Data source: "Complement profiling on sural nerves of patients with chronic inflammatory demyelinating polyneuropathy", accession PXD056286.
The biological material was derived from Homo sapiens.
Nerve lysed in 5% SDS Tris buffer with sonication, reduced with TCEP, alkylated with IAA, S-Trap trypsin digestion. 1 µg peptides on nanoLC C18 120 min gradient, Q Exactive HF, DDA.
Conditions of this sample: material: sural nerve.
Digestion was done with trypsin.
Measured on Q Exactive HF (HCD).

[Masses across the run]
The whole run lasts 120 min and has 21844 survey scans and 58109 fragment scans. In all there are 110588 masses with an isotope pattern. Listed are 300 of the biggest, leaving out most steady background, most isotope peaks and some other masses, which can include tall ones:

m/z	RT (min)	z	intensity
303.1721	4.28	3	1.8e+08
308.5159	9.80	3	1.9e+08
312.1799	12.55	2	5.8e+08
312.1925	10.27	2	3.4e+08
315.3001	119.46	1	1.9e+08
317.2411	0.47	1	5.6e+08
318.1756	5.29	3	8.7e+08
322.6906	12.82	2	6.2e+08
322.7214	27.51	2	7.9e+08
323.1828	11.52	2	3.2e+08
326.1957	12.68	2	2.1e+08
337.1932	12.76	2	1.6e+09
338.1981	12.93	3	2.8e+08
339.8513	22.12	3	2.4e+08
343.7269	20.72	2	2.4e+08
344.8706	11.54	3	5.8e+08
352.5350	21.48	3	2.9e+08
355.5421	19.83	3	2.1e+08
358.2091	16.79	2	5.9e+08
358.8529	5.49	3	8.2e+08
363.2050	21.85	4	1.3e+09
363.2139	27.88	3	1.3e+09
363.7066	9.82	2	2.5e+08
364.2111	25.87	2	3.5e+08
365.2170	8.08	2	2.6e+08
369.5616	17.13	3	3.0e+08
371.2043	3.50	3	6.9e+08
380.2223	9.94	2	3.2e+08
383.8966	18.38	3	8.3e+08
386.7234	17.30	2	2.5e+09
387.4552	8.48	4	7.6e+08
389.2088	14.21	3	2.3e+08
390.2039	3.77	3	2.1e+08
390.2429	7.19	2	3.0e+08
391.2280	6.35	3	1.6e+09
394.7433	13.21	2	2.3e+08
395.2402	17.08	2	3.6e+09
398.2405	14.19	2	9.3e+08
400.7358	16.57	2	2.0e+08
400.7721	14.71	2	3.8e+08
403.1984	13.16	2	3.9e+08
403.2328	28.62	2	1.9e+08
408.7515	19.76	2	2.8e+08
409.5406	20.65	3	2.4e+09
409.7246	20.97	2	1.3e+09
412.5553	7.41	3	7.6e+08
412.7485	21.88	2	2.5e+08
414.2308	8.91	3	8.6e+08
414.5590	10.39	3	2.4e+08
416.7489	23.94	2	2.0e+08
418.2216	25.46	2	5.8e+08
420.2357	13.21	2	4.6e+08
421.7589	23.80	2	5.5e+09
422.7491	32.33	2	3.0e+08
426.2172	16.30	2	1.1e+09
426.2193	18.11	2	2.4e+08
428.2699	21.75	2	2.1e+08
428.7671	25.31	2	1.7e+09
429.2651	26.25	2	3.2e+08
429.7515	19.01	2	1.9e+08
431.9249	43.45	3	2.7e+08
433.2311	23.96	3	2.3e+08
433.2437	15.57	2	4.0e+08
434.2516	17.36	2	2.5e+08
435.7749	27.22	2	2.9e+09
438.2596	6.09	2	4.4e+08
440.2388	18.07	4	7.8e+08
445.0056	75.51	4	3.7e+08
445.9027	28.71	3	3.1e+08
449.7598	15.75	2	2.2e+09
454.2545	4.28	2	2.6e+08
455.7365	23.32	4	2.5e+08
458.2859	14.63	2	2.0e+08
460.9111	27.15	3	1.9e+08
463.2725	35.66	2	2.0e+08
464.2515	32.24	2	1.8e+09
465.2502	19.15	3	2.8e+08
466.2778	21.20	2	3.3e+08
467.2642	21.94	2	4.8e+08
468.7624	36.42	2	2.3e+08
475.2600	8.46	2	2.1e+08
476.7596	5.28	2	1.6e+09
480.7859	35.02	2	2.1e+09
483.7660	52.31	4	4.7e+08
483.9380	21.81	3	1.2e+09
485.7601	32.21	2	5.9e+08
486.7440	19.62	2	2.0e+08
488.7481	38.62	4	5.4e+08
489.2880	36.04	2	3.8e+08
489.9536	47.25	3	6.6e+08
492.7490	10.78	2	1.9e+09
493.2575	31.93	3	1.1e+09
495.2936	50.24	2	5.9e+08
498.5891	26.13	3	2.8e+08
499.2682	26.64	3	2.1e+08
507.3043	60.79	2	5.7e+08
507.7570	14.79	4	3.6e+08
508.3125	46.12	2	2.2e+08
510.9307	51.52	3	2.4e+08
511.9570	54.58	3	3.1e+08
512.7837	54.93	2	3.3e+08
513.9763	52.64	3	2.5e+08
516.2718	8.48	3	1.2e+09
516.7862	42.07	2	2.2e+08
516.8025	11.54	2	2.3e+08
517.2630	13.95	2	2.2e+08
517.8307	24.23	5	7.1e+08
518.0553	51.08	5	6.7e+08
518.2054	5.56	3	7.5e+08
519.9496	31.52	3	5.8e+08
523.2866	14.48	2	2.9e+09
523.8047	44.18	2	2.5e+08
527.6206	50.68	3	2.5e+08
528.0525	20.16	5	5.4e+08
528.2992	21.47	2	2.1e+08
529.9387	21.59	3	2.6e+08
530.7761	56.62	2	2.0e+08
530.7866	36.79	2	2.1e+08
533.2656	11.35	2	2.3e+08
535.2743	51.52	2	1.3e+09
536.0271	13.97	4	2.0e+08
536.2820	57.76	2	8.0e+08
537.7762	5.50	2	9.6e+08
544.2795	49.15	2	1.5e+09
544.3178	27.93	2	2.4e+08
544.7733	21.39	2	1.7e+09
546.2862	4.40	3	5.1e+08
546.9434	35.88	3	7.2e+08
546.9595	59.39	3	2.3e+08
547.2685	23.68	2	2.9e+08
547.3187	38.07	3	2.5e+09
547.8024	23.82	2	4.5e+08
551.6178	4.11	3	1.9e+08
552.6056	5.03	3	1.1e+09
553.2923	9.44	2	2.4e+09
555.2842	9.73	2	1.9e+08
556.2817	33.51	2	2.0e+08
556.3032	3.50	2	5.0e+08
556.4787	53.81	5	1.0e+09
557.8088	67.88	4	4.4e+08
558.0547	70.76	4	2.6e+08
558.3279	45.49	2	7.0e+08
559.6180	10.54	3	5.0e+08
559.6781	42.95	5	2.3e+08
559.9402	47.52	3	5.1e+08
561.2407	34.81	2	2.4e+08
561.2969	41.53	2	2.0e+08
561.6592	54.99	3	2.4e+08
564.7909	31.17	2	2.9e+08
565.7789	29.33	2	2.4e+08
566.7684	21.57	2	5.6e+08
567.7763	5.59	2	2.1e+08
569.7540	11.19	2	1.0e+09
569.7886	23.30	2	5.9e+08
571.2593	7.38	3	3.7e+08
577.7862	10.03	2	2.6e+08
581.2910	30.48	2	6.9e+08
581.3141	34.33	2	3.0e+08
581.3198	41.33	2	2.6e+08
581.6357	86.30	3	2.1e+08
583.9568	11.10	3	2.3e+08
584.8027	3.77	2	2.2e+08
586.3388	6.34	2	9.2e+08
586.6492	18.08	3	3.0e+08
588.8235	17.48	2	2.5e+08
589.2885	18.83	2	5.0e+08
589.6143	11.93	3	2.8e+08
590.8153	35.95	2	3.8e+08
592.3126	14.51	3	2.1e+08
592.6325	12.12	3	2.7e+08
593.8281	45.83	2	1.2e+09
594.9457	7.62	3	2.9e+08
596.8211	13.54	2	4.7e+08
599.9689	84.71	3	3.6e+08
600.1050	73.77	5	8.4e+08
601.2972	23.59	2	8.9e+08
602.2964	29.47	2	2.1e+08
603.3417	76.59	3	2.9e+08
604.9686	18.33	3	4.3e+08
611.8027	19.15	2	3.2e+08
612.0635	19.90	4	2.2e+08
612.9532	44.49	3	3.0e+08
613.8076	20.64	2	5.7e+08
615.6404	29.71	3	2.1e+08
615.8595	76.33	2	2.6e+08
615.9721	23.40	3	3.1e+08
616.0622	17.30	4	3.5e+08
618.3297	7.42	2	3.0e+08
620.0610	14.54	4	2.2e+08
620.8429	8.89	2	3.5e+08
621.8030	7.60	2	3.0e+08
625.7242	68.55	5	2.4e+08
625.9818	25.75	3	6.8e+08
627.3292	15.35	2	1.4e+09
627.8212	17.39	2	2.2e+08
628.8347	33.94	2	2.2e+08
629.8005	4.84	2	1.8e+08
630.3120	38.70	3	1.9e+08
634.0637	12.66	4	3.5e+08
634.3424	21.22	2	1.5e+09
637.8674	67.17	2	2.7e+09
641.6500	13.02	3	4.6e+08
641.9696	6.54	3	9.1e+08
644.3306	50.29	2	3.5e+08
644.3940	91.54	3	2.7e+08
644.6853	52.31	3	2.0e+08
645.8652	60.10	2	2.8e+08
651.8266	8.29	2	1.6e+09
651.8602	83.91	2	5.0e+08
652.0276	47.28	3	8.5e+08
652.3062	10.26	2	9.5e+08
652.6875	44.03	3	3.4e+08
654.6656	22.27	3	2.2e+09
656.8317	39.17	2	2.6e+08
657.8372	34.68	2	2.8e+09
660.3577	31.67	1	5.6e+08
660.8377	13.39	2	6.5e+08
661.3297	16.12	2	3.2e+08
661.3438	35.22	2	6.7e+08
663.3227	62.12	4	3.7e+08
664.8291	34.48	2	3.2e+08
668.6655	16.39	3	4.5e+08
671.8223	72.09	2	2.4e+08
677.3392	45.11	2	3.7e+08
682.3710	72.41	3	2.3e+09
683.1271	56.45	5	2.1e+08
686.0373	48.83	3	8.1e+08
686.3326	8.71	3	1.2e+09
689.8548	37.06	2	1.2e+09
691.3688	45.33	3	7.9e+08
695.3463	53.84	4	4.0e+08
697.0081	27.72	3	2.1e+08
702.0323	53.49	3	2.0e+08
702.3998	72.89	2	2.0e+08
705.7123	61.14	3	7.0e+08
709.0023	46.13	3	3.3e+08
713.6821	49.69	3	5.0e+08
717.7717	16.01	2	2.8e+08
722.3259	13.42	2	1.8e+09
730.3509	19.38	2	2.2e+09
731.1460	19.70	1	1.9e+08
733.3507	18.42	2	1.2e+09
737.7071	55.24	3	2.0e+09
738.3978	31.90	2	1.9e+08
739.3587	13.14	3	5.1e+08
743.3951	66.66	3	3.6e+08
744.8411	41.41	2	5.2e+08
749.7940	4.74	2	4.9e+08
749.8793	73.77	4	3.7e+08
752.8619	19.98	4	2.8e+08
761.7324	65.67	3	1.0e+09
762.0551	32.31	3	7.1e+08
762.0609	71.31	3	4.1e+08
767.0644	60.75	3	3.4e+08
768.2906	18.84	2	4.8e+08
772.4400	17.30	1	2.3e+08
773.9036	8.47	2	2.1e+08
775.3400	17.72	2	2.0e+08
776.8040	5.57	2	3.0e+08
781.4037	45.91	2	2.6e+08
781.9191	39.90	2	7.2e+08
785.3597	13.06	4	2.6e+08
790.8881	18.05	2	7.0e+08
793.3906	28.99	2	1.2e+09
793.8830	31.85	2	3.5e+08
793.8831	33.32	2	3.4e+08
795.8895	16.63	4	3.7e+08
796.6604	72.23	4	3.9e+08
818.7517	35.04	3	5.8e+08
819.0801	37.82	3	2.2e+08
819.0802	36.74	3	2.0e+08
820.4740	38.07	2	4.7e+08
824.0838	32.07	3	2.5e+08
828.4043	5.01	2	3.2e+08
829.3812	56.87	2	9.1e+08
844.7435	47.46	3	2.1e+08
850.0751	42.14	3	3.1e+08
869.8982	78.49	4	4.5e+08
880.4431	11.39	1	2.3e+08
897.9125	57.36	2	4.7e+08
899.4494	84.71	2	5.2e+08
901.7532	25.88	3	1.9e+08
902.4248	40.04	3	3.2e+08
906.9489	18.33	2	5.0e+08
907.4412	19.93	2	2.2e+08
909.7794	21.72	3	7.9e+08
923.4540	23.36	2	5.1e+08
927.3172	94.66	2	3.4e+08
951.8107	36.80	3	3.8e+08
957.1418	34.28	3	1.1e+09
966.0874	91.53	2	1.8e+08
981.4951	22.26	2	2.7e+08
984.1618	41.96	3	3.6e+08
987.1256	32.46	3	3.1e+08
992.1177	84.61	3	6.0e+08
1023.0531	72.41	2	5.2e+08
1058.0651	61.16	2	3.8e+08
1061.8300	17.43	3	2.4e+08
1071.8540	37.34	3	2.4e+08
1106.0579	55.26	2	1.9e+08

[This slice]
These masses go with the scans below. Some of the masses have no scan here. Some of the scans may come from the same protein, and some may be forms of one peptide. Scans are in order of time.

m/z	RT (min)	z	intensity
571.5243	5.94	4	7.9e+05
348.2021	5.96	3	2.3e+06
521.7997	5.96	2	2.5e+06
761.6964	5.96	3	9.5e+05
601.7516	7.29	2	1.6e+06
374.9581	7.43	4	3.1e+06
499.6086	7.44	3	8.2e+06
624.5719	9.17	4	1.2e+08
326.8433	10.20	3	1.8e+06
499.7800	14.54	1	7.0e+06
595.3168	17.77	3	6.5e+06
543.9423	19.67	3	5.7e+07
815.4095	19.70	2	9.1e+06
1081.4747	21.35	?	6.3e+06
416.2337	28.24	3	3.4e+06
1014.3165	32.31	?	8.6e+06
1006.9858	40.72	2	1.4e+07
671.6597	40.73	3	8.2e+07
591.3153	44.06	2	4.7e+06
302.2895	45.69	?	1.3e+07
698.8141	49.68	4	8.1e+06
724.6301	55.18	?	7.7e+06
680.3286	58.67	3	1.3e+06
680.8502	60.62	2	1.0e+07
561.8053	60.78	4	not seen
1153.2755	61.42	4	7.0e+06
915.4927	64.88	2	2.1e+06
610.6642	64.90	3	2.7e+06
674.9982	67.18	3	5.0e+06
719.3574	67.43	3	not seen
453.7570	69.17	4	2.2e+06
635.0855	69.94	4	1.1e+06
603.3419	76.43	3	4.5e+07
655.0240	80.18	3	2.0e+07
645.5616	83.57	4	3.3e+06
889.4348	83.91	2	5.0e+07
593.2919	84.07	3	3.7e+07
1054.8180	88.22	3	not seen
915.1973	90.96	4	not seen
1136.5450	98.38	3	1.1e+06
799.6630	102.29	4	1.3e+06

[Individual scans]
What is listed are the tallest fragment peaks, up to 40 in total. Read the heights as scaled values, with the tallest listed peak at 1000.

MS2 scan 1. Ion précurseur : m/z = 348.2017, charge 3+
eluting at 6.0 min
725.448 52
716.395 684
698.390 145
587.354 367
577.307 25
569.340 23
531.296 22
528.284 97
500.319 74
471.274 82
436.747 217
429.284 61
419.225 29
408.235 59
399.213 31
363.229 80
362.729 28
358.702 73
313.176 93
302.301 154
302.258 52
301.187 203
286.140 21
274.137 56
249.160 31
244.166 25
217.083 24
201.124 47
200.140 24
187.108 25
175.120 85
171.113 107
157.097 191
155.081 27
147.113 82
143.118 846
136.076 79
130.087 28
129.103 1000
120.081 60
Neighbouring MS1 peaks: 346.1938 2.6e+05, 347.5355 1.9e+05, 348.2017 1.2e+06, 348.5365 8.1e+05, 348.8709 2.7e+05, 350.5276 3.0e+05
Ion assignments: 147.113 = y1, 244.166 = y2, 301.187 = y3, 429.284 = y4, 500.319 = y5, 587.354 = y6, 716.395 = y7, 358.702 = y7^2, 408.235 = y8^2, 436.747 = y9^2, 171.113 = b2, 129.103 = y1-18, 130.087 = y1-17, 569.340 = y6-18, 698.390 = y7-18, 143.118 = a2, 200.140 = a3, 155.081 = internal GP, 157.097 = internal GV, 217.083 = internal ES, 286.140 = internal GVE
What it could be:
1. GLGVESAKGPK (99%)

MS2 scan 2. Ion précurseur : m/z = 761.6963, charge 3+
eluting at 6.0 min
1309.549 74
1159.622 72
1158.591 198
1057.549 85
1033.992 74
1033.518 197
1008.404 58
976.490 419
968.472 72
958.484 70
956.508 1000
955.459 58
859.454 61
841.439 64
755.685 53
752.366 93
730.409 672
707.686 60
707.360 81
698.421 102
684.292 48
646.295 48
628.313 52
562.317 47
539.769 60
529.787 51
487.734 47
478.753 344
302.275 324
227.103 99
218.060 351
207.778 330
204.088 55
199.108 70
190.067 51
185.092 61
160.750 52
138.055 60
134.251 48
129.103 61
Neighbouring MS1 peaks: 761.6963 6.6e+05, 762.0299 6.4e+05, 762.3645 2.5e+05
Ion assignments: 562.317 = y5, 730.409 = y7, 859.454 = y8, 956.508 = y9, 478.753 = y9^2, 1057.549 = y10, 1158.591 = y11, 976.490 = y19^2, 1033.518 = y20^2, 218.060 = b2, 129.103 = y1-18, 841.439 = y8-18, 1008.404 = b10-18, 1309.549 = b13-18, 190.067 = a2, 755.685 = precursor-18^3, 185.092 = internal PS, 199.108 = internal TP, 227.103 = internal PE
What it could be:
1. GC(+57.02)NPSGHTQSVTTPEPAKEGTK (90%)

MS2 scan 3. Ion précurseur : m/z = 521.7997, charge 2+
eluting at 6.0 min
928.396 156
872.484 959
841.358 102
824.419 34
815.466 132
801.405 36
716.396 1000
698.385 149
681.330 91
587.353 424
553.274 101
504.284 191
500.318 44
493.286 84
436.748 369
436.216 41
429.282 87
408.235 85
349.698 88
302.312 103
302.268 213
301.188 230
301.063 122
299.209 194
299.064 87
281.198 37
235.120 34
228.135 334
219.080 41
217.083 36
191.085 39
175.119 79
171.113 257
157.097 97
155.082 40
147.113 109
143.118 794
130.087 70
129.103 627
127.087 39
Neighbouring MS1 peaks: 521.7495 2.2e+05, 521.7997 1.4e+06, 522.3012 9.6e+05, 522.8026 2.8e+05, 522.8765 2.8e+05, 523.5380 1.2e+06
The same neutral mass as scan 1, in a different charge state and at about the same time. Recurring here: that scan's y1, y3, y4, y5, y6, y7, y8^2 and y9^2.
Ion assignments: 147.113 = y1, 301.188 = y3, 429.282 = y4, 500.318 = y5, 587.353 = y6, 716.396 = y7, 815.466 = y8, 408.235 = y8^2, 872.484 = y9, 436.748 = y9^2, 493.286 = y10^2, 171.113 = b2, 228.135 = b3, 129.103 = y1-18, 130.087 = y1-17, 698.385 = y7-18, 349.698 = y7-18^2, 143.118 = a2, 127.087 = internal GP-28, 155.082 = internal GP, 157.097 = internal GV, 217.083 = internal ES
What it could be:
1. GLGVESAKGPK (99%)

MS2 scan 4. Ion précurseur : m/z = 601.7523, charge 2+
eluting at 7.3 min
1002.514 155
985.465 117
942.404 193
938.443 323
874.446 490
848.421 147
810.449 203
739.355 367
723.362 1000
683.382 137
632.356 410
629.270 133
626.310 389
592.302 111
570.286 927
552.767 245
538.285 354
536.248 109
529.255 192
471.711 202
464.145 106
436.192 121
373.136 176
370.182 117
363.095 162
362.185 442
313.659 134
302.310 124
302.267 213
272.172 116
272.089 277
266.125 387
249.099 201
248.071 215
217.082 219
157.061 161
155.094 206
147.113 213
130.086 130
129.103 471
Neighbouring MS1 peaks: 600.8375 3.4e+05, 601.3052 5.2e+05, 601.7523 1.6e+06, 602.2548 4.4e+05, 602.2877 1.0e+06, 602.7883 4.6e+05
Ion assignments: 272.172 = y2, 529.255 = y4, 626.310 = y5, 313.659 = y5^2, 739.355 = y6, 370.182 = y6^2, 248.071 = b2, 363.095 = b3, 464.145 = b4
What it could be:
1. SC(+57.02)DTP(+15.99)PPC(+57.02)PR (75%)

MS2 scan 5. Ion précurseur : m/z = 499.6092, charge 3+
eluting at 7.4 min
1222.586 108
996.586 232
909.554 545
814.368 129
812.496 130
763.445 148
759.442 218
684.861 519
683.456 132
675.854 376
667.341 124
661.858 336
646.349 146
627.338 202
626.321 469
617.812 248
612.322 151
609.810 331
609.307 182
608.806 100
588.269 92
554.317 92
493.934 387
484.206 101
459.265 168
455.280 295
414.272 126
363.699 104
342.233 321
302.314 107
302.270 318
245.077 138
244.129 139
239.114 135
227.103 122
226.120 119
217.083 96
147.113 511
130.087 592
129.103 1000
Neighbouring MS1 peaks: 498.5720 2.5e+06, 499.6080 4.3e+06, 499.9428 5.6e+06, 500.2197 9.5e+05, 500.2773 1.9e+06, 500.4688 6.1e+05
Ion assignments: 147.113 = y1, 414.272 = y4, 683.456 = y6, 342.233 = y6^2, 812.496 = y7, 909.554 = y8, 455.280 = y8^2, 996.586 = y9, 684.861 = y12^2, 244.129 = b2, 588.269 = b5, 626.321 = b11^2, 675.854 = b12^2, 129.103 = y1-18, 130.087 = y1-17, 554.317 = y10-17^2, 226.120 = b2-18, 227.103 = b2-17, 484.206 = b4-17, 617.812 = b11-17^2, 667.341 = b12-17^2, 493.934 = precursor-17^3, 217.083 = internal DE-28, 245.077 = internal DE
What it could be:
1. KDEQSPELRPAVK (99%)

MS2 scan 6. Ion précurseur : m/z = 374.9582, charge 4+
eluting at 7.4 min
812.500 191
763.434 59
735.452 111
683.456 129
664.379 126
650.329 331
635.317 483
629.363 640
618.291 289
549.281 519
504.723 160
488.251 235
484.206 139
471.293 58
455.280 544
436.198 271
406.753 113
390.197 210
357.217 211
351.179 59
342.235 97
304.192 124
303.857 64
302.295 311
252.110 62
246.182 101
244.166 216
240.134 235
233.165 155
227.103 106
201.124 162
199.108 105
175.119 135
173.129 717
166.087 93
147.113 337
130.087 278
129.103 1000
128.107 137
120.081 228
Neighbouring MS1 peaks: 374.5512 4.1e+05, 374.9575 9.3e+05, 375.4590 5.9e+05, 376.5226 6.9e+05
The same neutral mass as scan 5, in a different charge state and at about the same time. Recurring here: scan 5's y1, y6, y6^2, y7 and y8^2.
Ion assignments: 147.113 = y1, 246.182 = y2, 683.456 = y6, 342.235 = y6^2, 812.500 = y7, 406.753 = y7^2, 455.280 = y8^2, 303.857 = y8^3, 129.103 = y1-18, 130.087 = y1-17, 227.103 = b2-17, 484.206 = b4-17, 664.379 = internal PELRPA
What it could be:
1. KDEQSPELRPAVK (90%)

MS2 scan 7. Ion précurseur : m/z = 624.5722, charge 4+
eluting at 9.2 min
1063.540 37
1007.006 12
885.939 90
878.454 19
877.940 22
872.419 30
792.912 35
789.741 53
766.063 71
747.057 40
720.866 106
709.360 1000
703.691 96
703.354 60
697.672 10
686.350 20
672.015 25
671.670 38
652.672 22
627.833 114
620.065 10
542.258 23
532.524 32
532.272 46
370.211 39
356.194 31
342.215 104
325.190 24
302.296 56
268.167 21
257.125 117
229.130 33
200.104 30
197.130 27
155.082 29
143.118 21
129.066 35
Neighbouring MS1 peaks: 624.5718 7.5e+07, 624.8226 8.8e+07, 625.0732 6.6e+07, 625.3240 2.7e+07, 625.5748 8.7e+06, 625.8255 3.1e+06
Ion assignments: no ion series assigned
What it could be: unidentified

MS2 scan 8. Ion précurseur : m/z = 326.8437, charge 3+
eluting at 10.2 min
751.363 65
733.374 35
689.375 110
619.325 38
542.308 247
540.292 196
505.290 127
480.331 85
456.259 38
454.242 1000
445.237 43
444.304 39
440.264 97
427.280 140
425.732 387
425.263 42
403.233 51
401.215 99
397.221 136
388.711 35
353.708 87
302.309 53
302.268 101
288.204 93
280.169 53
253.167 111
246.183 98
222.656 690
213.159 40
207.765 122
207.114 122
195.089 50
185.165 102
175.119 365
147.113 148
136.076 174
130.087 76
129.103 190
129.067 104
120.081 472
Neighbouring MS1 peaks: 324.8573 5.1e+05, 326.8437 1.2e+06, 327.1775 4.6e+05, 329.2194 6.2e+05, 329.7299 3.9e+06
Ion assignments: 175.119 = y1, 444.304 = y3, 222.656 = y3^2, 280.169 = y4^2, 353.708 = y5^2, 397.221 = y6^2, 425.732 = y7^2, 454.242 = y8^2, 129.067 = b2, 427.280 = y3-17, 542.308 = y4-17, 689.375 = y5-17, 388.711 = y6-17^2, 445.237 = y8-18^2, 120.081 = imm(F)
What it could be:
1. AGGSFDLRR (99%)

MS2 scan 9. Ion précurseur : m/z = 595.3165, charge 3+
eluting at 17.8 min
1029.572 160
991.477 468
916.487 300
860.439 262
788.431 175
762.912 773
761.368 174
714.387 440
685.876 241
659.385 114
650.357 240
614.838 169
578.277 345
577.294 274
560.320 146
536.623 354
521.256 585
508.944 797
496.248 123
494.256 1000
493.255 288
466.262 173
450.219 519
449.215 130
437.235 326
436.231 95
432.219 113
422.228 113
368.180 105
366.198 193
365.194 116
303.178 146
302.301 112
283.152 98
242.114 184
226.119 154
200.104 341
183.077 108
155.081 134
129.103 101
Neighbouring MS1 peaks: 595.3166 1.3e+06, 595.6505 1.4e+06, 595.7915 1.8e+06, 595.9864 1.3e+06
Ion assignments: 303.178 = y2, 432.219 = y3, 560.320 = y4, 659.385 = y5, 788.431 = y6, 916.487 = y7, 1029.572 = y8, 614.838 = y10^2, 650.357 = y11^2, 685.876 = y12^2, 714.387 = y13^2, 762.912 = y14^2, 508.944 = y14^3, 242.114 = b3-18, 200.104 = internal GAA, 226.119 = internal PGA
What it could be:
1. ASTPGAAAQIQEVKEQR (99%)

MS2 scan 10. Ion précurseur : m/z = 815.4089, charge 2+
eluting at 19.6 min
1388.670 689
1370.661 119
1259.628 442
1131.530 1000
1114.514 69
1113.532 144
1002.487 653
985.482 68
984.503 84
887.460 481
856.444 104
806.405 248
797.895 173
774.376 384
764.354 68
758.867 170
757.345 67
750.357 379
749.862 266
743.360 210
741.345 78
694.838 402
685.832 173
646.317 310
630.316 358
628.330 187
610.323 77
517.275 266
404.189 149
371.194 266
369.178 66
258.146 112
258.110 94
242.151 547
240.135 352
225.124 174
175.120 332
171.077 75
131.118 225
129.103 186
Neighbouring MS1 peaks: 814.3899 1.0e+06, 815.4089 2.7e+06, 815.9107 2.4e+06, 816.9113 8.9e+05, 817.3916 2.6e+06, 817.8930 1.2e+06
Ion assignments: 175.120 = y1, 404.189 = y3, 517.275 = y4, 646.317 = y5, 774.376 = y6, 887.460 = y7, 1002.487 = y8, 1131.530 = y9, 1259.628 = y10, 630.316 = y10^2, 1388.670 = y11, 694.838 = y11^2, 758.867 = y12^2, 242.151 = b2, 371.194 = b3, 628.330 = b5, 743.360 = b6, 856.444 = b7, 984.503 = b8, 757.345 = y6-17, 1114.514 = y9-17, 1370.661 = y11-18, 685.832 = y11-18^2, 749.862 = y12-18^2, 750.357 = y12-17^2, 225.124 = b2-17, 610.323 = b5-18, 806.405 = precursor-18^2, 240.135 = internal EK-18, 258.110 = internal QE, 258.146 = internal EK
What it could be:
1. LQEKEDLQELNDR (99%)

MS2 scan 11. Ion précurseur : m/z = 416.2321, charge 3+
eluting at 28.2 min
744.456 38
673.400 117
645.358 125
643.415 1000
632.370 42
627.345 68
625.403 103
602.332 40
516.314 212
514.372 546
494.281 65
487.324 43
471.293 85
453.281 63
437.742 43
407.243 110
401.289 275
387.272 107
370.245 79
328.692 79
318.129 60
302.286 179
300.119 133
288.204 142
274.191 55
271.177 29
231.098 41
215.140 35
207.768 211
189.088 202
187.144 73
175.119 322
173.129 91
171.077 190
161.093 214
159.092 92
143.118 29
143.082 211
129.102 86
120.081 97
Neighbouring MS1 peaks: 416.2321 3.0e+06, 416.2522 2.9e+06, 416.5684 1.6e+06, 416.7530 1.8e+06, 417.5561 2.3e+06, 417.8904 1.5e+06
Ion assignments: 175.119 = y1, 274.191 = y2, 387.272 = y3, 516.314 = y4, 645.358 = y5, 370.245 = b3, 471.293 = b4, 602.332 = b5, 627.345 = y5-18, 120.081 = b2-18^2, 453.281 = b4-18
What it could be:
1. KQITMEELVR (99%)

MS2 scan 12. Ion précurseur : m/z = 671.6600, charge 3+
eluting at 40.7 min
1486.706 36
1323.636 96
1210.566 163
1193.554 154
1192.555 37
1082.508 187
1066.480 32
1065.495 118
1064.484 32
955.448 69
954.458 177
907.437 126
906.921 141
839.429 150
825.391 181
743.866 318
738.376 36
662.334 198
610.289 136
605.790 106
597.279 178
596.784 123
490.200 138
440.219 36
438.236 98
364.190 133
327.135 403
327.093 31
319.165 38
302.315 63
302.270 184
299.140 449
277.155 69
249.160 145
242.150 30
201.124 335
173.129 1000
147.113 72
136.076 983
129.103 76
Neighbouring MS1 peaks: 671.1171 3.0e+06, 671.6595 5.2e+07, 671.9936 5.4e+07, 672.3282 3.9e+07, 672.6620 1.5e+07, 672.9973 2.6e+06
Ion assignments: 147.113 = y1, 438.236 = y3, 610.289 = y5, 738.376 = y6, 839.429 = y7, 954.458 = y8, 1082.508 = y9, 1210.566 = y10, 605.790 = y10^2, 1323.636 = y11, 662.334 = y11^2, 1486.706 = y12, 743.866 = y12^2, 825.391 = y13^2, 906.921 = y14^2, 201.124 = b2, 364.190 = b3, 129.103 = y1-18, 1064.484 = y9-18, 1065.495 = y9-17, 1192.555 = y10-18, 1193.554 = y10-17, 596.784 = y10-18^2, 597.279 = y10-17^2, 173.129 = a2, 242.150 = internal IQ, 249.160 = internal LY-28, 277.155 = internal LY, 299.140 = internal YY-28, 327.135 = internal YY, 440.219 = internal LYY, 490.200 = internal YYY, 136.076 = imm(Y)
What it could be:
1. SLYYYIQQDTKGDYQK (99%)

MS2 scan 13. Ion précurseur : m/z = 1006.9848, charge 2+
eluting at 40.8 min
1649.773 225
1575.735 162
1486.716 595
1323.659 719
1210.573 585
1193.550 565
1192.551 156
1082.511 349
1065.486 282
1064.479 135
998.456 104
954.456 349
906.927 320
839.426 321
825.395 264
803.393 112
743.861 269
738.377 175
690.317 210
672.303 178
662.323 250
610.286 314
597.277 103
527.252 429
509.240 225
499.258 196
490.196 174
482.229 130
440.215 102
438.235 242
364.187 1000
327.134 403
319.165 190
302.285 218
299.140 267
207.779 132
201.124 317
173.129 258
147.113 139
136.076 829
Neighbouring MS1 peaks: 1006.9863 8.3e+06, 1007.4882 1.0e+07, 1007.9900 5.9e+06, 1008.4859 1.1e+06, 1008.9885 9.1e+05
Same neutral mass as scan 12, in a different charge state and at about the same time. The peaks in common include that scan's y9, y10, y11, y11^2, y12, y12^2, y13^2 and y14^2.
Ion assignments: 147.113 = y1, 438.235 = y3, 610.286 = y5, 738.377 = y6, 839.426 = y7, 954.456 = y8, 1082.511 = y9, 1210.573 = y10, 1323.659 = y11, 662.323 = y11^2, 1486.716 = y12, 743.861 = y12^2, 1649.773 = y13, 825.395 = y13^2, 906.927 = y14^2, 201.124 = b2, 364.187 = b3, 527.252 = b4, 690.317 = b5, 803.393 = b6, 1575.735 = b13, 1065.486 = y9-17, 1192.551 = y10-18, 1193.550 = y10-17, 597.277 = y10-17^2, 509.240 = b4-18, 672.303 = b5-18, 173.129 = a2, 499.258 = a4, 299.140 = internal YY-28, 327.134 = internal YY, 440.215 = internal LYY, 490.196 = internal YYY, 136.076 = imm(Y)
What it could be:
1. SLYYYIQQDTKGDYQK (99%)

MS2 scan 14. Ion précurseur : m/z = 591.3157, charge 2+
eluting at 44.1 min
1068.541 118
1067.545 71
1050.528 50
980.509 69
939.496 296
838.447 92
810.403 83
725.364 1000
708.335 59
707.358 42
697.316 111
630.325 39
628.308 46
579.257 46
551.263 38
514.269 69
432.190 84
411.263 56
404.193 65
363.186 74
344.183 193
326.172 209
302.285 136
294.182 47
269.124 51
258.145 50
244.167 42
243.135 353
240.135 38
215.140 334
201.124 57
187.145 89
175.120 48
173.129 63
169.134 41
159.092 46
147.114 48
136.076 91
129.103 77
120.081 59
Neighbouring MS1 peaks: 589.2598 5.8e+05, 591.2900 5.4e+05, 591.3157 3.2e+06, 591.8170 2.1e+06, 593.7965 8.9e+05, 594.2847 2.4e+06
Ion assignments: 147.114 = y1, 294.182 = y2, 514.269 = y4, 628.308 = y5, 725.364 = y6, 363.186 = y6^2, 838.447 = y7, 939.496 = y8, 1068.541 = y9, 243.135 = b2, 344.183 = b3, 129.103 = y1-18, 708.335 = y6-17, 1050.528 = y9-18, 326.172 = b3-18, 215.140 = a2, 269.124 = internal PNG, 432.190 = internal PNGY, 579.257 = internal PNGYF, 120.081 = imm(F), 136.076 = imm(Y)
What it could be:
1. IETIPNGYFK (99%)

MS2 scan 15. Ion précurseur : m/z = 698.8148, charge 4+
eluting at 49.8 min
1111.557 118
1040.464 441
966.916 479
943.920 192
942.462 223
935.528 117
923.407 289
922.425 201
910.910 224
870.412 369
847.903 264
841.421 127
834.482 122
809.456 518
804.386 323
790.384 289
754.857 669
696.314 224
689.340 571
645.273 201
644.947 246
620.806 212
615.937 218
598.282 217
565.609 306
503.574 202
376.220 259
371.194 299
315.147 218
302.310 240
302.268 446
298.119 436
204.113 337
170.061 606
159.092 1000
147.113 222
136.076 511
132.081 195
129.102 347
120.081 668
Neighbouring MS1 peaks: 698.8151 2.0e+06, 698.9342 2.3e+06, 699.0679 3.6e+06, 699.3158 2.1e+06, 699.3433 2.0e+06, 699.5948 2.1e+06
Ion assignments: 147.113 = y1, 376.220 = y3, 790.384 = y6, 1111.557 = y9, 371.194 = y9^3, 620.806 = y10^2, 689.340 = y11^2, 754.857 = y12^2, 503.574 = y12^3, 804.386 = y13^2, 847.903 = y14^2, 565.609 = y14^3, 923.407 = y15^2, 615.937 = y15^3, 966.916 = y16^2, 644.947 = y16^3, 1040.464 = y17^2, 315.147 = b2, 129.102 = y1-18, 298.119 = b2-17, 696.314 = b6-17, 120.081 = imm(F), 136.076 = imm(Y), 159.092 = imm(W)
What it could be:
1. WQQGNVFSC(+47.98)SVMHEALHNHYTQK (90%)

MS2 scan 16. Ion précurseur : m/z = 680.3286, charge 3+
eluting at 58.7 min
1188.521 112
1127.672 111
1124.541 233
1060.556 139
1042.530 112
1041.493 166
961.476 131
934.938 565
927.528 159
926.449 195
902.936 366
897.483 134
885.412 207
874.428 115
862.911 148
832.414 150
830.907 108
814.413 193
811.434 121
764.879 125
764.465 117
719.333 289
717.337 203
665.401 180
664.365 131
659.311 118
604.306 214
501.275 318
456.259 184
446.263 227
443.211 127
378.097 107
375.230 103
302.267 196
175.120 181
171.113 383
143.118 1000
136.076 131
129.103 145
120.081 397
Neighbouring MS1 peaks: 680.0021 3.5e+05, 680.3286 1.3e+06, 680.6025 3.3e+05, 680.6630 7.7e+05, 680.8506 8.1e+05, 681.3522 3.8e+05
Ion assignments: 175.120 = y1, 375.230 = y3, 961.476 = y7, 1124.541 = y8, 862.911 = y14^2, 934.938 = y16^2, 171.113 = b2, 897.483 = y7-64, 1060.556 = y8-64, 830.907 = y14-64^2, 902.936 = y16-64^2, 143.118 = a2, 120.081 = imm(F), 136.076 = imm(Y)
What it could be:
1. AVGSGATFSHYYYM(+15.99)ILSR (90%)

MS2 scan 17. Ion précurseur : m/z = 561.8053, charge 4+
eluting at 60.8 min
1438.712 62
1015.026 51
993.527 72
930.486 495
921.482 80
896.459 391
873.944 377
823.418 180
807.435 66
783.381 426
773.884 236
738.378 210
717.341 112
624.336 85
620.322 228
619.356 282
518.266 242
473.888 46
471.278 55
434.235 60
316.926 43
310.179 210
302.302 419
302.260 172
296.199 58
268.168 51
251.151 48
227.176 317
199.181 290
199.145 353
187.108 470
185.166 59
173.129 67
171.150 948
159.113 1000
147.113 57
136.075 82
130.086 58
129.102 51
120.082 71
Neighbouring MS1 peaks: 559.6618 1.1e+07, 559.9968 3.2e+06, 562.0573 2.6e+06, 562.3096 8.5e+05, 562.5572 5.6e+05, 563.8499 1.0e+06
Ion assignments: 147.113 = y1, 310.179 = y2, 624.336 = y5, 738.378 = y6, 717.341 = y11^2, 773.884 = y12^2, 823.418 = y13^2, 873.944 = y14^2, 930.486 = y15^2, 199.145 = b2, 129.102 = y1-18, 130.086 = y1-17, 518.266 = y8-18^2, 921.482 = y15-18^2, 1015.026 = y17-17^2, 268.168 = b3-18, 171.150 = a2, 159.113 = internal VS-28, 187.108 = internal VS, 251.151 = internal LH, 136.075 = imm(Y)
What it could be:
1. VVSVLTVLHQDW(+15.99)LNGKEYK (70%)
2. VVSVLTVLH(+15.99)QDWLNGKEYK (5%)

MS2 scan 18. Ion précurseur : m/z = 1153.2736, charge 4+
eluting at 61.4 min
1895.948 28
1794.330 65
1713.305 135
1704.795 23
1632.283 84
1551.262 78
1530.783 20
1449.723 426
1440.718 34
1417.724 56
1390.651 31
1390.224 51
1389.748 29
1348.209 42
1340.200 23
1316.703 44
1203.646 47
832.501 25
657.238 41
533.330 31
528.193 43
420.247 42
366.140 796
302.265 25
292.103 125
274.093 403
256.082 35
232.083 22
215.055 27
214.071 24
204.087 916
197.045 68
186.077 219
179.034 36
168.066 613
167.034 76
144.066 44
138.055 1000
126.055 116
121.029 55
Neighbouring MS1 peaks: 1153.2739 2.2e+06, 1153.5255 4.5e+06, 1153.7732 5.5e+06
Ion assignments: 420.247 = y4, 533.330 = y5, 832.501 = y7, 1203.646 = y10, 1316.703 = y11, 138.055 = ox HexNAc fragment, 144.066 = ox HexNAc fragment, 168.066 = ox HexNAc-2H2O, 186.077 = ox HexNAc-H2O, 204.087 = ox HexNAc, 274.093 = ox NeuAc-H2O, 292.103 = ox NeuAc, 366.140 = ox HexHexNAc, 528.193 = ox Hex2HexNAc, 657.238 = ox HexHexNAcNeuAc, 1348.209 = Y0^2, 1449.723 = Y1^2, 1551.262 = Y2^2, 1632.283 = Y3^2, 1713.305 = Y4^2, 1794.330 = Y5^2
What it could be:
1. M(+15.99)VSHHN(+1913.68)LTTGATLINEQWLLTTAK at M+1 (90%)

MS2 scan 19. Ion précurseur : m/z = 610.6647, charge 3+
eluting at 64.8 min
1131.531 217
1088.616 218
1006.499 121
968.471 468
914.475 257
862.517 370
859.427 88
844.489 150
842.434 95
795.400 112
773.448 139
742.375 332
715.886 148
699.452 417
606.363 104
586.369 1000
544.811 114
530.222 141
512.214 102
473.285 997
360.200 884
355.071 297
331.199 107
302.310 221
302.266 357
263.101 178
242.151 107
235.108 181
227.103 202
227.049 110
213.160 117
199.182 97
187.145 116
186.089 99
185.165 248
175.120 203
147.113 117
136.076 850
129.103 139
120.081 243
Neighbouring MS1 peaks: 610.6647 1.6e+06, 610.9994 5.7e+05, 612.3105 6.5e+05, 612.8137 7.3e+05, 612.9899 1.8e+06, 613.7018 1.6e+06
Ion assignments: 175.120 = y1, 360.200 = y3, 473.285 = y4, 586.369 = y5, 699.452 = y6, 862.517 = y7, 1088.616 = y9, 544.811 = y9^2, 213.160 = b2, 742.375 = b7, 968.471 = b9, 1131.531 = b10, 185.165 = a2, 186.089 = internal QG, 227.103 = internal PE, 242.151 = internal IQ, 136.076 = imm(Y)
What it could be:
1. VIQGQTDPEYLLLGQR (99%)

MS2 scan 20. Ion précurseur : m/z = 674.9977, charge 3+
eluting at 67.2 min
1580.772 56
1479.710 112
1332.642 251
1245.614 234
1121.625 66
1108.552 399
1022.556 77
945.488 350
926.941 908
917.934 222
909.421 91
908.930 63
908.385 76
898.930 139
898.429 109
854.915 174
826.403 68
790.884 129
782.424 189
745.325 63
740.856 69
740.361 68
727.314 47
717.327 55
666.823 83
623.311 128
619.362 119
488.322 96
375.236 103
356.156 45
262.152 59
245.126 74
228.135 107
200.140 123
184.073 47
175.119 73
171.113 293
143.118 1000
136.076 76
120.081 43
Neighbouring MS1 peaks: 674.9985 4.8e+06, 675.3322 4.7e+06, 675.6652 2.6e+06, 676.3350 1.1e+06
Relative to scan 16, the neutral mass is about 15.99 Da lighter. The peaks in common include scan 16's b2, y1 and y3. Moved by the same mass, divided by the ion's charge: scan 16's y7 to 945.488, y8 to 1108.552, y14^2 to 854.915, y16^2 to 926.941.
Ion assignments: 175.119 = y1, 262.152 = y2, 375.236 = y3, 488.322 = y4, 619.362 = y5, 782.424 = y6, 945.488 = y7, 1108.552 = y8, 1245.614 = y9, 623.311 = y9^2, 1332.642 = y10, 666.823 = y10^2, 1479.710 = y11, 740.361 = y11^2, 1580.772 = y12, 790.884 = y12^2, 826.403 = y13^2, 854.915 = y14^2, 898.429 = y15^2, 926.941 = y16^2, 171.113 = b2, 228.135 = b3, 245.126 = y2-17, 917.934 = y16-18^2, 143.118 = a2, 200.140 = a3, 120.081 = imm(F), 136.076 = imm(Y), 740.856 = y11^2 M+1, 898.930 = y15^2 M+1
What it could be:
1. AVGSGATFSHYYYMILSR (99%)

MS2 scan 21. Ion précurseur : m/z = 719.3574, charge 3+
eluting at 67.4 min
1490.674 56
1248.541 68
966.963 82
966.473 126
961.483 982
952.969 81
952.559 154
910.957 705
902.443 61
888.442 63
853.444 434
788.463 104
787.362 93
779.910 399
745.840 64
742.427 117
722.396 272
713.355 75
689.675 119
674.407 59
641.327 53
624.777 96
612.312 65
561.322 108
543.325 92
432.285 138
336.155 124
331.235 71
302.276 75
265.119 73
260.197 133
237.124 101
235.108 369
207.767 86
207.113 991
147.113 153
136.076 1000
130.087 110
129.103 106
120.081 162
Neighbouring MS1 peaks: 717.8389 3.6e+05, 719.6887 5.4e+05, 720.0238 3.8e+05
Ion assignments: 147.113 = y1, 260.197 = y2, 331.235 = y3, 432.285 = y4, 561.322 = y5, 674.407 = y6, 722.396 = y13^2, 779.910 = y14^2, 853.444 = y15^2, 910.957 = y16^2, 961.483 = y17^2, 641.327 = y17^3, 235.108 = b2, 336.155 = b3, 129.103 = y1-18, 130.087 = y1-17, 902.443 = y16-17^2, 952.969 = y17-17^2, 207.113 = a2, 713.355 = precursor-18^3, 237.124 = internal YT-28, 265.119 = internal YT, 120.081 = imm(F), 136.076 = imm(Y)
What it could be:
1. AYTN(+0.98)FDAERDALNIETAIK (90%)

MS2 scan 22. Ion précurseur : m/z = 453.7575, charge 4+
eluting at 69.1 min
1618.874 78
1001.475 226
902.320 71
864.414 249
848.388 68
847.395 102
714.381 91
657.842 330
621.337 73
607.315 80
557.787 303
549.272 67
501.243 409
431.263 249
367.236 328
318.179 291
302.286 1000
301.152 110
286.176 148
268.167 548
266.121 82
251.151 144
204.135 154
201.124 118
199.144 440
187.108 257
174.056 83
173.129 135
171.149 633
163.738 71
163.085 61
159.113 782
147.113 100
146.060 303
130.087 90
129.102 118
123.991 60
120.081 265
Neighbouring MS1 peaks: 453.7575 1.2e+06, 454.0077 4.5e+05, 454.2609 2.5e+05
Ion assignments: 147.113 = y1, 204.135 = y2, 318.179 = y3, 431.263 = y4, 621.337 = y5, 864.414 = y7, 1001.475 = y8, 501.243 = y8^2, 557.787 = y9^2, 607.315 = y10^2, 657.842 = y11^2, 714.381 = y12^2, 199.144 = b2, 286.176 = b3, 129.102 = y1-18, 130.087 = y1-17, 187.108 = y2-17, 301.152 = y3-17, 847.395 = y7-17, 549.272 = y9-17^2, 268.167 = b3-18, 367.236 = b4-18, 171.149 = a2, 173.129 = internal TV-28, 201.124 = internal TV, 251.151 = internal LH
What it could be:
1. VVSVLTVLHQDW(+3.99)LNGK (90%)

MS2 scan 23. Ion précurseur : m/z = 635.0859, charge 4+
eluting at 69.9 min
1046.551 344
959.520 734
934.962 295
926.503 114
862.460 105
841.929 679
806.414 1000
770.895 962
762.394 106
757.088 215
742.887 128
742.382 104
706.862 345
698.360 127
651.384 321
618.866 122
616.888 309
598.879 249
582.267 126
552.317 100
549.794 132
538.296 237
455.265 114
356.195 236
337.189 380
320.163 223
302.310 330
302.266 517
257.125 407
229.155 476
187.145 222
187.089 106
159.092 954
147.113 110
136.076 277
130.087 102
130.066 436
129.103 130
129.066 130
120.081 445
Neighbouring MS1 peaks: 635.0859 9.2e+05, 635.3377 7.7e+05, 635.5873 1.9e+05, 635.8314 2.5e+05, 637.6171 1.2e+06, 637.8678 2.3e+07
Ion assignments: 147.113 = y1, 337.189 = y2, 862.460 = y7, 959.520 = y8, 1046.551 = y9, 706.862 = y13^2, 742.382 = y14^2, 770.895 = y15^2, 806.414 = y16^2, 841.929 = y17^2, 934.962 = y18^2, 129.066 = b2, 257.125 = b3, 356.195 = b4, 455.265 = b5, 926.503 = b9, 129.103 = y1-18, 130.087 = y1-17, 320.163 = y2-17, 698.360 = y13-17^2, 538.296 = b6-18, 651.384 = b7-18, 159.092 = imm(W), 742.887 = y14^2 M+1
What it could be:
1. AGQVVTIWAAGAGATHSPPTDLVW(+3.99)K (90%)

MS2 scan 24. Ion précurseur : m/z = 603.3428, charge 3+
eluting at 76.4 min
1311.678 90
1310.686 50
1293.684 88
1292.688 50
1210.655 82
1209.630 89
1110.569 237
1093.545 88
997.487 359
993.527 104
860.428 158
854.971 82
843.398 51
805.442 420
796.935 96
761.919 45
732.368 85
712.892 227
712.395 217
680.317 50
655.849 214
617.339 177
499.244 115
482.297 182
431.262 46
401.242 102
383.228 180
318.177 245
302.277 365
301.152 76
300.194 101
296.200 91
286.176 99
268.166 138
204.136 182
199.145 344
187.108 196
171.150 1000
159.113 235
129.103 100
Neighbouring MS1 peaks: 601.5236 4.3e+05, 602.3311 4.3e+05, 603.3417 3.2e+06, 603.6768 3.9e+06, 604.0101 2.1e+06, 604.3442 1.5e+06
Compared with scan 22, the neutral mass is about 3.99 Da lighter. The peaks in common include scan 22's b2, b3, y2, y3 and y4. Moved by the same mass, divided by the ion's charge: that scan's y5 to 617.339, y7 to 860.428, y8 to 997.487, y8^2 to 499.244, y11^2 to 655.849.
Ion assignments: 204.136 = y2, 318.177 = y3, 431.262 = y4, 617.339 = y5, 732.368 = y6, 860.428 = y7, 997.487 = y8, 499.244 = y8^2, 1110.569 = y9, 1209.630 = y10, 1310.686 = y11, 655.849 = y11^2, 712.395 = y12^2, 761.919 = y13^2, 805.442 = y14^2, 854.971 = y15^2, 199.145 = b2, 286.176 = b3, 129.103 = y1-18, 187.108 = y2-17, 301.152 = y3-17, 843.398 = y7-17, 1093.545 = y9-17, 1292.688 = y11-18, 796.935 = y14-17^2, 268.166 = b3-18, 171.150 = a2, 300.194 = internal SVL, 401.242 = internal SVLT, 712.892 = y12^2 M+1
What it could be:
1. VVSVLTVLHQDWLNGK (99%)

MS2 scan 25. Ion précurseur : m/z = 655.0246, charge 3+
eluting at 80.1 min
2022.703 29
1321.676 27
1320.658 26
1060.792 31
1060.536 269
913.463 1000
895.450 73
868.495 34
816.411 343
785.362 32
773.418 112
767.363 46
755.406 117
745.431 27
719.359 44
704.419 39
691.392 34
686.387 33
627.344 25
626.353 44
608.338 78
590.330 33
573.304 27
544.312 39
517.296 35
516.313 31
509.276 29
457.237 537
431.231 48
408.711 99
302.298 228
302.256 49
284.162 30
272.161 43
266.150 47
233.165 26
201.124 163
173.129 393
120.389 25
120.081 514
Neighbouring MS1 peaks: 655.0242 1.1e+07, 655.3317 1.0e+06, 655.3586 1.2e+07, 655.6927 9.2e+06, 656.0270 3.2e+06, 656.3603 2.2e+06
Ion assignments: 608.338 = y5, 408.711 = b7^2, 913.463 = b8, 457.237 = b8^2, 590.330 = y5-18, 173.129 = internal IS-28, 201.124 = internal IS, 266.150 = internal VPS-18, 284.162 = internal VPS, 120.081 = imm(F)
What it could be:
1. ELVSC(+57.02)KVPSELISLFNK (25%)
2. VDKFVETASIDIQIIDR at M+1 (25%)

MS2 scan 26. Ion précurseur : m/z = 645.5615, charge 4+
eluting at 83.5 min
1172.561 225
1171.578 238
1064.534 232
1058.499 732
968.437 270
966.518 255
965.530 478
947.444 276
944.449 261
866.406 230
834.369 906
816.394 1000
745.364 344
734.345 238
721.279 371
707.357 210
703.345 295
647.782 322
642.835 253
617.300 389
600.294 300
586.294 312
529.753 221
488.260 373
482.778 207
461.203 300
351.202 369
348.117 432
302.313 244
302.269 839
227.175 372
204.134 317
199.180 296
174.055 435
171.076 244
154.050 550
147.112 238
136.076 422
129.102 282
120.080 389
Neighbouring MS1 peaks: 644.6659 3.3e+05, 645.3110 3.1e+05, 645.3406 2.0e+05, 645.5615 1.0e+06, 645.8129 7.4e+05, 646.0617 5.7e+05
Ion assignments: no ion series assigned
What it could be: no confident match

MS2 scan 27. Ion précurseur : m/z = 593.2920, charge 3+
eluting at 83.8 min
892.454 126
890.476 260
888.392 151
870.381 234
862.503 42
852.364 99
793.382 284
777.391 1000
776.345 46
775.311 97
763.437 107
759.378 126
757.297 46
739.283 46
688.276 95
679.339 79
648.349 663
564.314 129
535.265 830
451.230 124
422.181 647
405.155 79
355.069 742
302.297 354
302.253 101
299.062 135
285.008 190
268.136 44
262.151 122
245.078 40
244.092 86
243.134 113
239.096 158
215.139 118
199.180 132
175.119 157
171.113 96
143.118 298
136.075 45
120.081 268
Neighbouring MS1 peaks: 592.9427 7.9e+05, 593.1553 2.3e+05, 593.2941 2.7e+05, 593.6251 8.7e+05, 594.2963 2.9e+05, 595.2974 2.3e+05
Ion assignments: 175.119 = y1, 262.151 = y2, 422.181 = y3, 535.265 = y4, 268.136 = y4^2, 648.349 = y5, 777.391 = y6, 890.476 = y7, 171.113 = b2, 688.276 = b7, 775.311 = b8, 888.392 = b9, 405.155 = y3-17, 759.378 = y6-18, 757.297 = b8-18, 870.381 = b9-18, 143.118 = a2, 215.139 = internal IE-28, 243.134 = internal IE, 245.078 = internal DE
What it could be:
1. GLGTDEDSLIEIIC(+57.02)SR (99%)

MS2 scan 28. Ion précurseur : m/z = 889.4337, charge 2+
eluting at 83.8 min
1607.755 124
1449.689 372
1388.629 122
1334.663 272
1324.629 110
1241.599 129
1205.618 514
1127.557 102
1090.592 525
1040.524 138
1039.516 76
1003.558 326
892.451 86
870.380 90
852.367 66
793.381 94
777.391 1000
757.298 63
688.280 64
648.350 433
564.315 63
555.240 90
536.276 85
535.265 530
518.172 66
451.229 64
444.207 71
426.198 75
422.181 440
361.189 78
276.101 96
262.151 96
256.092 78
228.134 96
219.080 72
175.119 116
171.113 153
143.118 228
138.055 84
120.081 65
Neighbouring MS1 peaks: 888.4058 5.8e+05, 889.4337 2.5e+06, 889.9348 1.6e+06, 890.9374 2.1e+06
Same neutral mass as scan 27, at another charge and at about the same time. Recurring here: scan 27's b2, b7, y1, y2, y3, y4, y5 and y6.
Ion assignments: 175.119 = y1, 262.151 = y2, 422.181 = y3, 535.265 = y4, 648.350 = y5, 777.391 = y6, 1003.558 = y8, 1090.592 = y9, 1205.618 = y10, 1334.663 = y11, 1449.689 = y12, 1607.755 = y14, 171.113 = b2, 228.134 = b3, 444.207 = b5, 688.280 = b7, 426.198 = b5-18, 555.240 = b6-18, 757.298 = b8-18, 870.380 = b9-18, 143.118 = a2
What it could be:
1. GLGTDEDSLIEIIC(+57.02)SR (99%)

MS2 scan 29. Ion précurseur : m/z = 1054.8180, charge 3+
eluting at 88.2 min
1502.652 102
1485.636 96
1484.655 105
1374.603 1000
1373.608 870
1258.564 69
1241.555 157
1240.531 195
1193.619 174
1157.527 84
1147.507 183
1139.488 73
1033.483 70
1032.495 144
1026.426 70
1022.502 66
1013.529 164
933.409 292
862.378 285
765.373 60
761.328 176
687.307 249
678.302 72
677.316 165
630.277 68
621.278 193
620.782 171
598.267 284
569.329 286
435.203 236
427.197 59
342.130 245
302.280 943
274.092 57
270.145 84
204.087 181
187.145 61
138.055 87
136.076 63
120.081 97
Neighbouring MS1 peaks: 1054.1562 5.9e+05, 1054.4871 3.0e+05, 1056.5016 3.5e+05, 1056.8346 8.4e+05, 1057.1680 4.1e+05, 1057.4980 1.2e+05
Ion assignments: no ion series assigned
What it could be: no reliable match

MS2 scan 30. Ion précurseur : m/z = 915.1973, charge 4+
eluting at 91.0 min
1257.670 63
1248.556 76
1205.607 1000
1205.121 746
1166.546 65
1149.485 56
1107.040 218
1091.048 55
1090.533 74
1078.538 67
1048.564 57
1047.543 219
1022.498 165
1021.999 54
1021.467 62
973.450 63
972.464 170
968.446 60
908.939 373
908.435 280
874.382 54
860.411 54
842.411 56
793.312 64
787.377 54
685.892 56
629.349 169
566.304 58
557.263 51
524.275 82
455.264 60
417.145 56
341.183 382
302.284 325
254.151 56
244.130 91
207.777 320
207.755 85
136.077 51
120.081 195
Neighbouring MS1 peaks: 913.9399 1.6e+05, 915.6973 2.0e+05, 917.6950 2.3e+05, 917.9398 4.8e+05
Ion assignments: 908.435 = y15^2, 972.464 = y16^2, 1021.999 = y17^2, 1078.538 = y18^2, 1107.040 = y19^2, 1205.121 = y21^2, 793.312 = b7, 1149.485 = b10, 1248.556 = b11, 874.382 = b8-18, 254.151 = internal PVG, 120.081 = imm(F), 136.077 = imm(Y), 908.939 = y15^2 M+1, 1022.498 = y17^2 M+1
What it could be:
1. EC(+57.02)VGFEAVQEVPVGLVQPASATLYDYYNPERR at M+1 (85%)

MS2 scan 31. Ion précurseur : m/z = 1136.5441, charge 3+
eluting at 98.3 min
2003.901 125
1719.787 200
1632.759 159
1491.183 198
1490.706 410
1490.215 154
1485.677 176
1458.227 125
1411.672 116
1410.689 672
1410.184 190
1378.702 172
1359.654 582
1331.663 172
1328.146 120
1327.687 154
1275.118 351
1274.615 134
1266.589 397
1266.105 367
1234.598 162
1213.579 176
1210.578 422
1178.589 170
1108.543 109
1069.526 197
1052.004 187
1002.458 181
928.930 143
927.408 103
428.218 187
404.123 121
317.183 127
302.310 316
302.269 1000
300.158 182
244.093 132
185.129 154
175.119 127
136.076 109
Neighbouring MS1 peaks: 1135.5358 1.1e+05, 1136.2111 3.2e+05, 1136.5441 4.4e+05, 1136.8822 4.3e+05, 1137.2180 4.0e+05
Ion assignments: 175.119 = y1, 1069.526 = y9, 1213.579 = y11, 1485.677 = y15, 1632.759 = y16, 1719.787 = y17, 928.930 = y18^2, 2003.901 = y19, 1002.458 = y19^2, 1052.004 = y20^2, 1108.543 = y21^2, 1210.578 = y23^2, 1274.615 = y24^2, 1359.654 = y26^2, 1410.184 = y27^2, 1490.215 = y28^2, 185.129 = b2, 300.158 = b3, 428.218 = b4, 1410.689 = y14-18, 1411.672 = y14-17, 1178.589 = y23-64^2, 1266.105 = y24-17^2, 244.093 = internal DQ, 404.123 = internal DQC(+57.02), 1275.118 = y24^2 M+1, 1490.706 = y28^2 M+1
What it could be:
1. LADQC(+57.02)TGLQGFLVFHSFGGGTGSGFTSLLM(+15.99)ER at M+1 (80%)
2. LADQC(+57.02)TGLQ(+0.98)GFLVFHSFGGGTGSGFTSLLM(+15.99)ER (10%)

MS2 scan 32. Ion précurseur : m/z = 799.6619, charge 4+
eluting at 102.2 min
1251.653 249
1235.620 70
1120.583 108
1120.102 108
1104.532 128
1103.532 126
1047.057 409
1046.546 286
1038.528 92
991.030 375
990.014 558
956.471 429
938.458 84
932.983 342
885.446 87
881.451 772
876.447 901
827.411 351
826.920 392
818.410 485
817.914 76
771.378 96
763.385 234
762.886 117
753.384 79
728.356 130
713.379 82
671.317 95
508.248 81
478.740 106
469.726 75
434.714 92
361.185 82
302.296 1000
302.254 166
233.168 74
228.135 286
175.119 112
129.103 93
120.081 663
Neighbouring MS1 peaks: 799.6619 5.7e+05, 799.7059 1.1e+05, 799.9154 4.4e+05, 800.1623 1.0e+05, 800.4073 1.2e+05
Ion assignments: 175.119 = y1, 361.185 = y3, 508.248 = y4, 671.317 = y5, 881.451 = y7, 1251.653 = y10, 762.886 = y12^2, 826.920 = y13^2, 876.447 = y14^2, 932.983 = y15^2, 990.014 = y16^2, 1046.546 = y17^2, 1120.102 = y18^2, 771.378 = b7, 885.446 = b8, 956.471 = b9, 478.740 = b9^2, 1103.532 = b10, 817.914 = y13-18^2, 818.410 = y13-17^2, 753.384 = b7-18, 434.714 = b8-17^2, 938.458 = b9-18, 469.726 = b9-18^2, 713.379 = b13-18^2, 763.385 = b14-17^2, 228.135 = internal LN, 120.081 = imm(F), 1047.057 = y17^2 M+1, 1104.532 = b10 M+1
What it could be:
1. EVKGDLENAFLNLVQC(+57.02)IQNKPLYFADR at M+1 (75%)
2. EVKGDLENAFLN(+0.98)LVQC(+57.02)IQNKPLYFADR (10%)

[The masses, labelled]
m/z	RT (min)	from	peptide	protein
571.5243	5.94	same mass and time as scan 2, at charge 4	GC(+57.02)NPSGHTQSVTTPEPAKEGTK	BCAS1
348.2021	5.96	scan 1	GLGVESAKGPK	MPZ
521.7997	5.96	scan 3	GLGVESAKGPK	MPZ
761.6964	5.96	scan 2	GC(+57.02)NPSGHTQSVTTPEPAKEGTK	BCAS1
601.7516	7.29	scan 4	SC(+57.02)DTP(+15.99)PPC(+57.02)PR (uncertain)	IGHG3, if the peptide is right
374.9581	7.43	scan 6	KDEQSPELRPAVK	MPZ
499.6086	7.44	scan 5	KDEQSPELRPAVK	MPZ
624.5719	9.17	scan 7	unknown	-
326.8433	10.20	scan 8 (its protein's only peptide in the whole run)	AGGSFDLRR	SYNGR2 (rests on one peptide)
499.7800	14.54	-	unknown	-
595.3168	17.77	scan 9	ASTPGAAAQIQEVKEQR	SLC4A1
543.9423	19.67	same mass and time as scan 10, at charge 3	LQEKEDLQELNDR	LMNA
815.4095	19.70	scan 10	LQEKEDLQELNDR	LMNA
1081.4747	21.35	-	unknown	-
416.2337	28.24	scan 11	KQITMEELVR	PLEC
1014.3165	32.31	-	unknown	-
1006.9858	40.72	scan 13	SLYYYIQQDTKGDYQK	ANXA2 (or a close relative)
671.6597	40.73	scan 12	SLYYYIQQDTKGDYQK	ANXA2 (or a close relative)
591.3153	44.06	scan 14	IETIPNGYFK	PRELP
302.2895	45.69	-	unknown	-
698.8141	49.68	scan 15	WQQGNVFSC(+47.98)SVMHEALHNHYTQK	Immunoglobulin gamma-1 heavy chain (P0DOX5) (or a close relative)
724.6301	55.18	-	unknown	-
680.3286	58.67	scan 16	AVGSGATFSHYYYM(+15.99)ILSR	C4A (or a close relative)
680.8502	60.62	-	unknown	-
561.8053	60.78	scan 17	VVSVLTVLHQDW(+15.99)LNGKEYK (uncertain)	Immunoglobulin gamma-1 heavy chain (P0DOX5) (or a close relative), if the peptide is right
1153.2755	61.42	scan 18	M(+15.99)VSHHN(+1913.68)LTTGATLINEQWLLTTAK at M+1	HP (or a close relative)
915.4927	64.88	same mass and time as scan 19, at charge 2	VIQGQTDPEYLLLGQR	SPTB
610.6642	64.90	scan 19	VIQGQTDPEYLLLGQR	SPTB
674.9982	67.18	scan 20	AVGSGATFSHYYYMILSR	C4A (or a close relative)
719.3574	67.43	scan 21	AYTN(+0.98)FDAERDALNIETAIK	ANXA2 (or a close relative)
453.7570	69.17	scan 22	VVSVLTVLHQDW(+3.99)LNGK	Immunoglobulin gamma-1 heavy chain (P0DOX5) (or a close relative)
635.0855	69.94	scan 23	AGQVVTIWAAGAGATHSPPTDLVW(+3.99)K	LMNA
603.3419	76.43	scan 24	VVSVLTVLHQDWLNGK	Immunoglobulin gamma-1 heavy chain (P0DOX5) (or a close relative)
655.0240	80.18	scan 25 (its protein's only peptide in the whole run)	ELVSC(+57.02)KVPSELISLFNK (only a guess)	ARMCX1, if the peptide is right (rests on one peptide)
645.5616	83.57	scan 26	unknown	-
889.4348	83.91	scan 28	GLGTDEDSLIEIIC(+57.02)SR	ANXA2 (or a close relative)
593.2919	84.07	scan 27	GLGTDEDSLIEIIC(+57.02)SR	ANXA2 (or a close relative)
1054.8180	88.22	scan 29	unknown	-
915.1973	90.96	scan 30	EC(+57.02)VGFEAVQEVPVGLVQPASATLYDYYNPERR at M+1	C4A (or a close relative)
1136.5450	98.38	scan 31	LADQC(+57.02)TGLQGFLVFHSFGGGTGSGFTSLLM(+15.99)ER at M+1 (uncertain)	TUBA1A (or a close relative)
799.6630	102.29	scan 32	EVKGDLENAFLNLVQC(+57.02)IQNKPLYFADR at M+1 (uncertain)	ANXA2, if the peptide is right

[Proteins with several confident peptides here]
- Scans 1, 3, 5 and 6: 2 peptides of Isoform L-MPZ of Myelin protein P0 (MPZ, P25189-2). These scans cover residues 258-268 and 278-290 of its 311 residues.
- Scans 10 and 23: 2 peptides of Prelamin-A/C (LMNA, P02545). These scans cover residues 29-41 and 491-515 of its 664 residues.
- Scans 12, 13, 21, 27 and 28: 3 peptides of Annexin A2 (ANXA2, P07355). These scans cover residues 29-47, 120-135 and 314-329 of its 339 residues. Each could also come from a close relative. Scan 32 may belong here too.
- Scans 15, 22 and 24: 2 peptides of Immunoglobulin gamma-1 heavy chain (P0DOX5). These scans cover residues 304-319 and 419-441 of its 449 residues. Each could also come from a close relative. Scan 17 may belong here too.
- Scans 16, 20 and 30: 2 peptides of Complement C4-A (C4A, P0C0L4). These scans cover residues 495-512 and 1534-1565 of its 1744 residues. Each could also come from a close relative.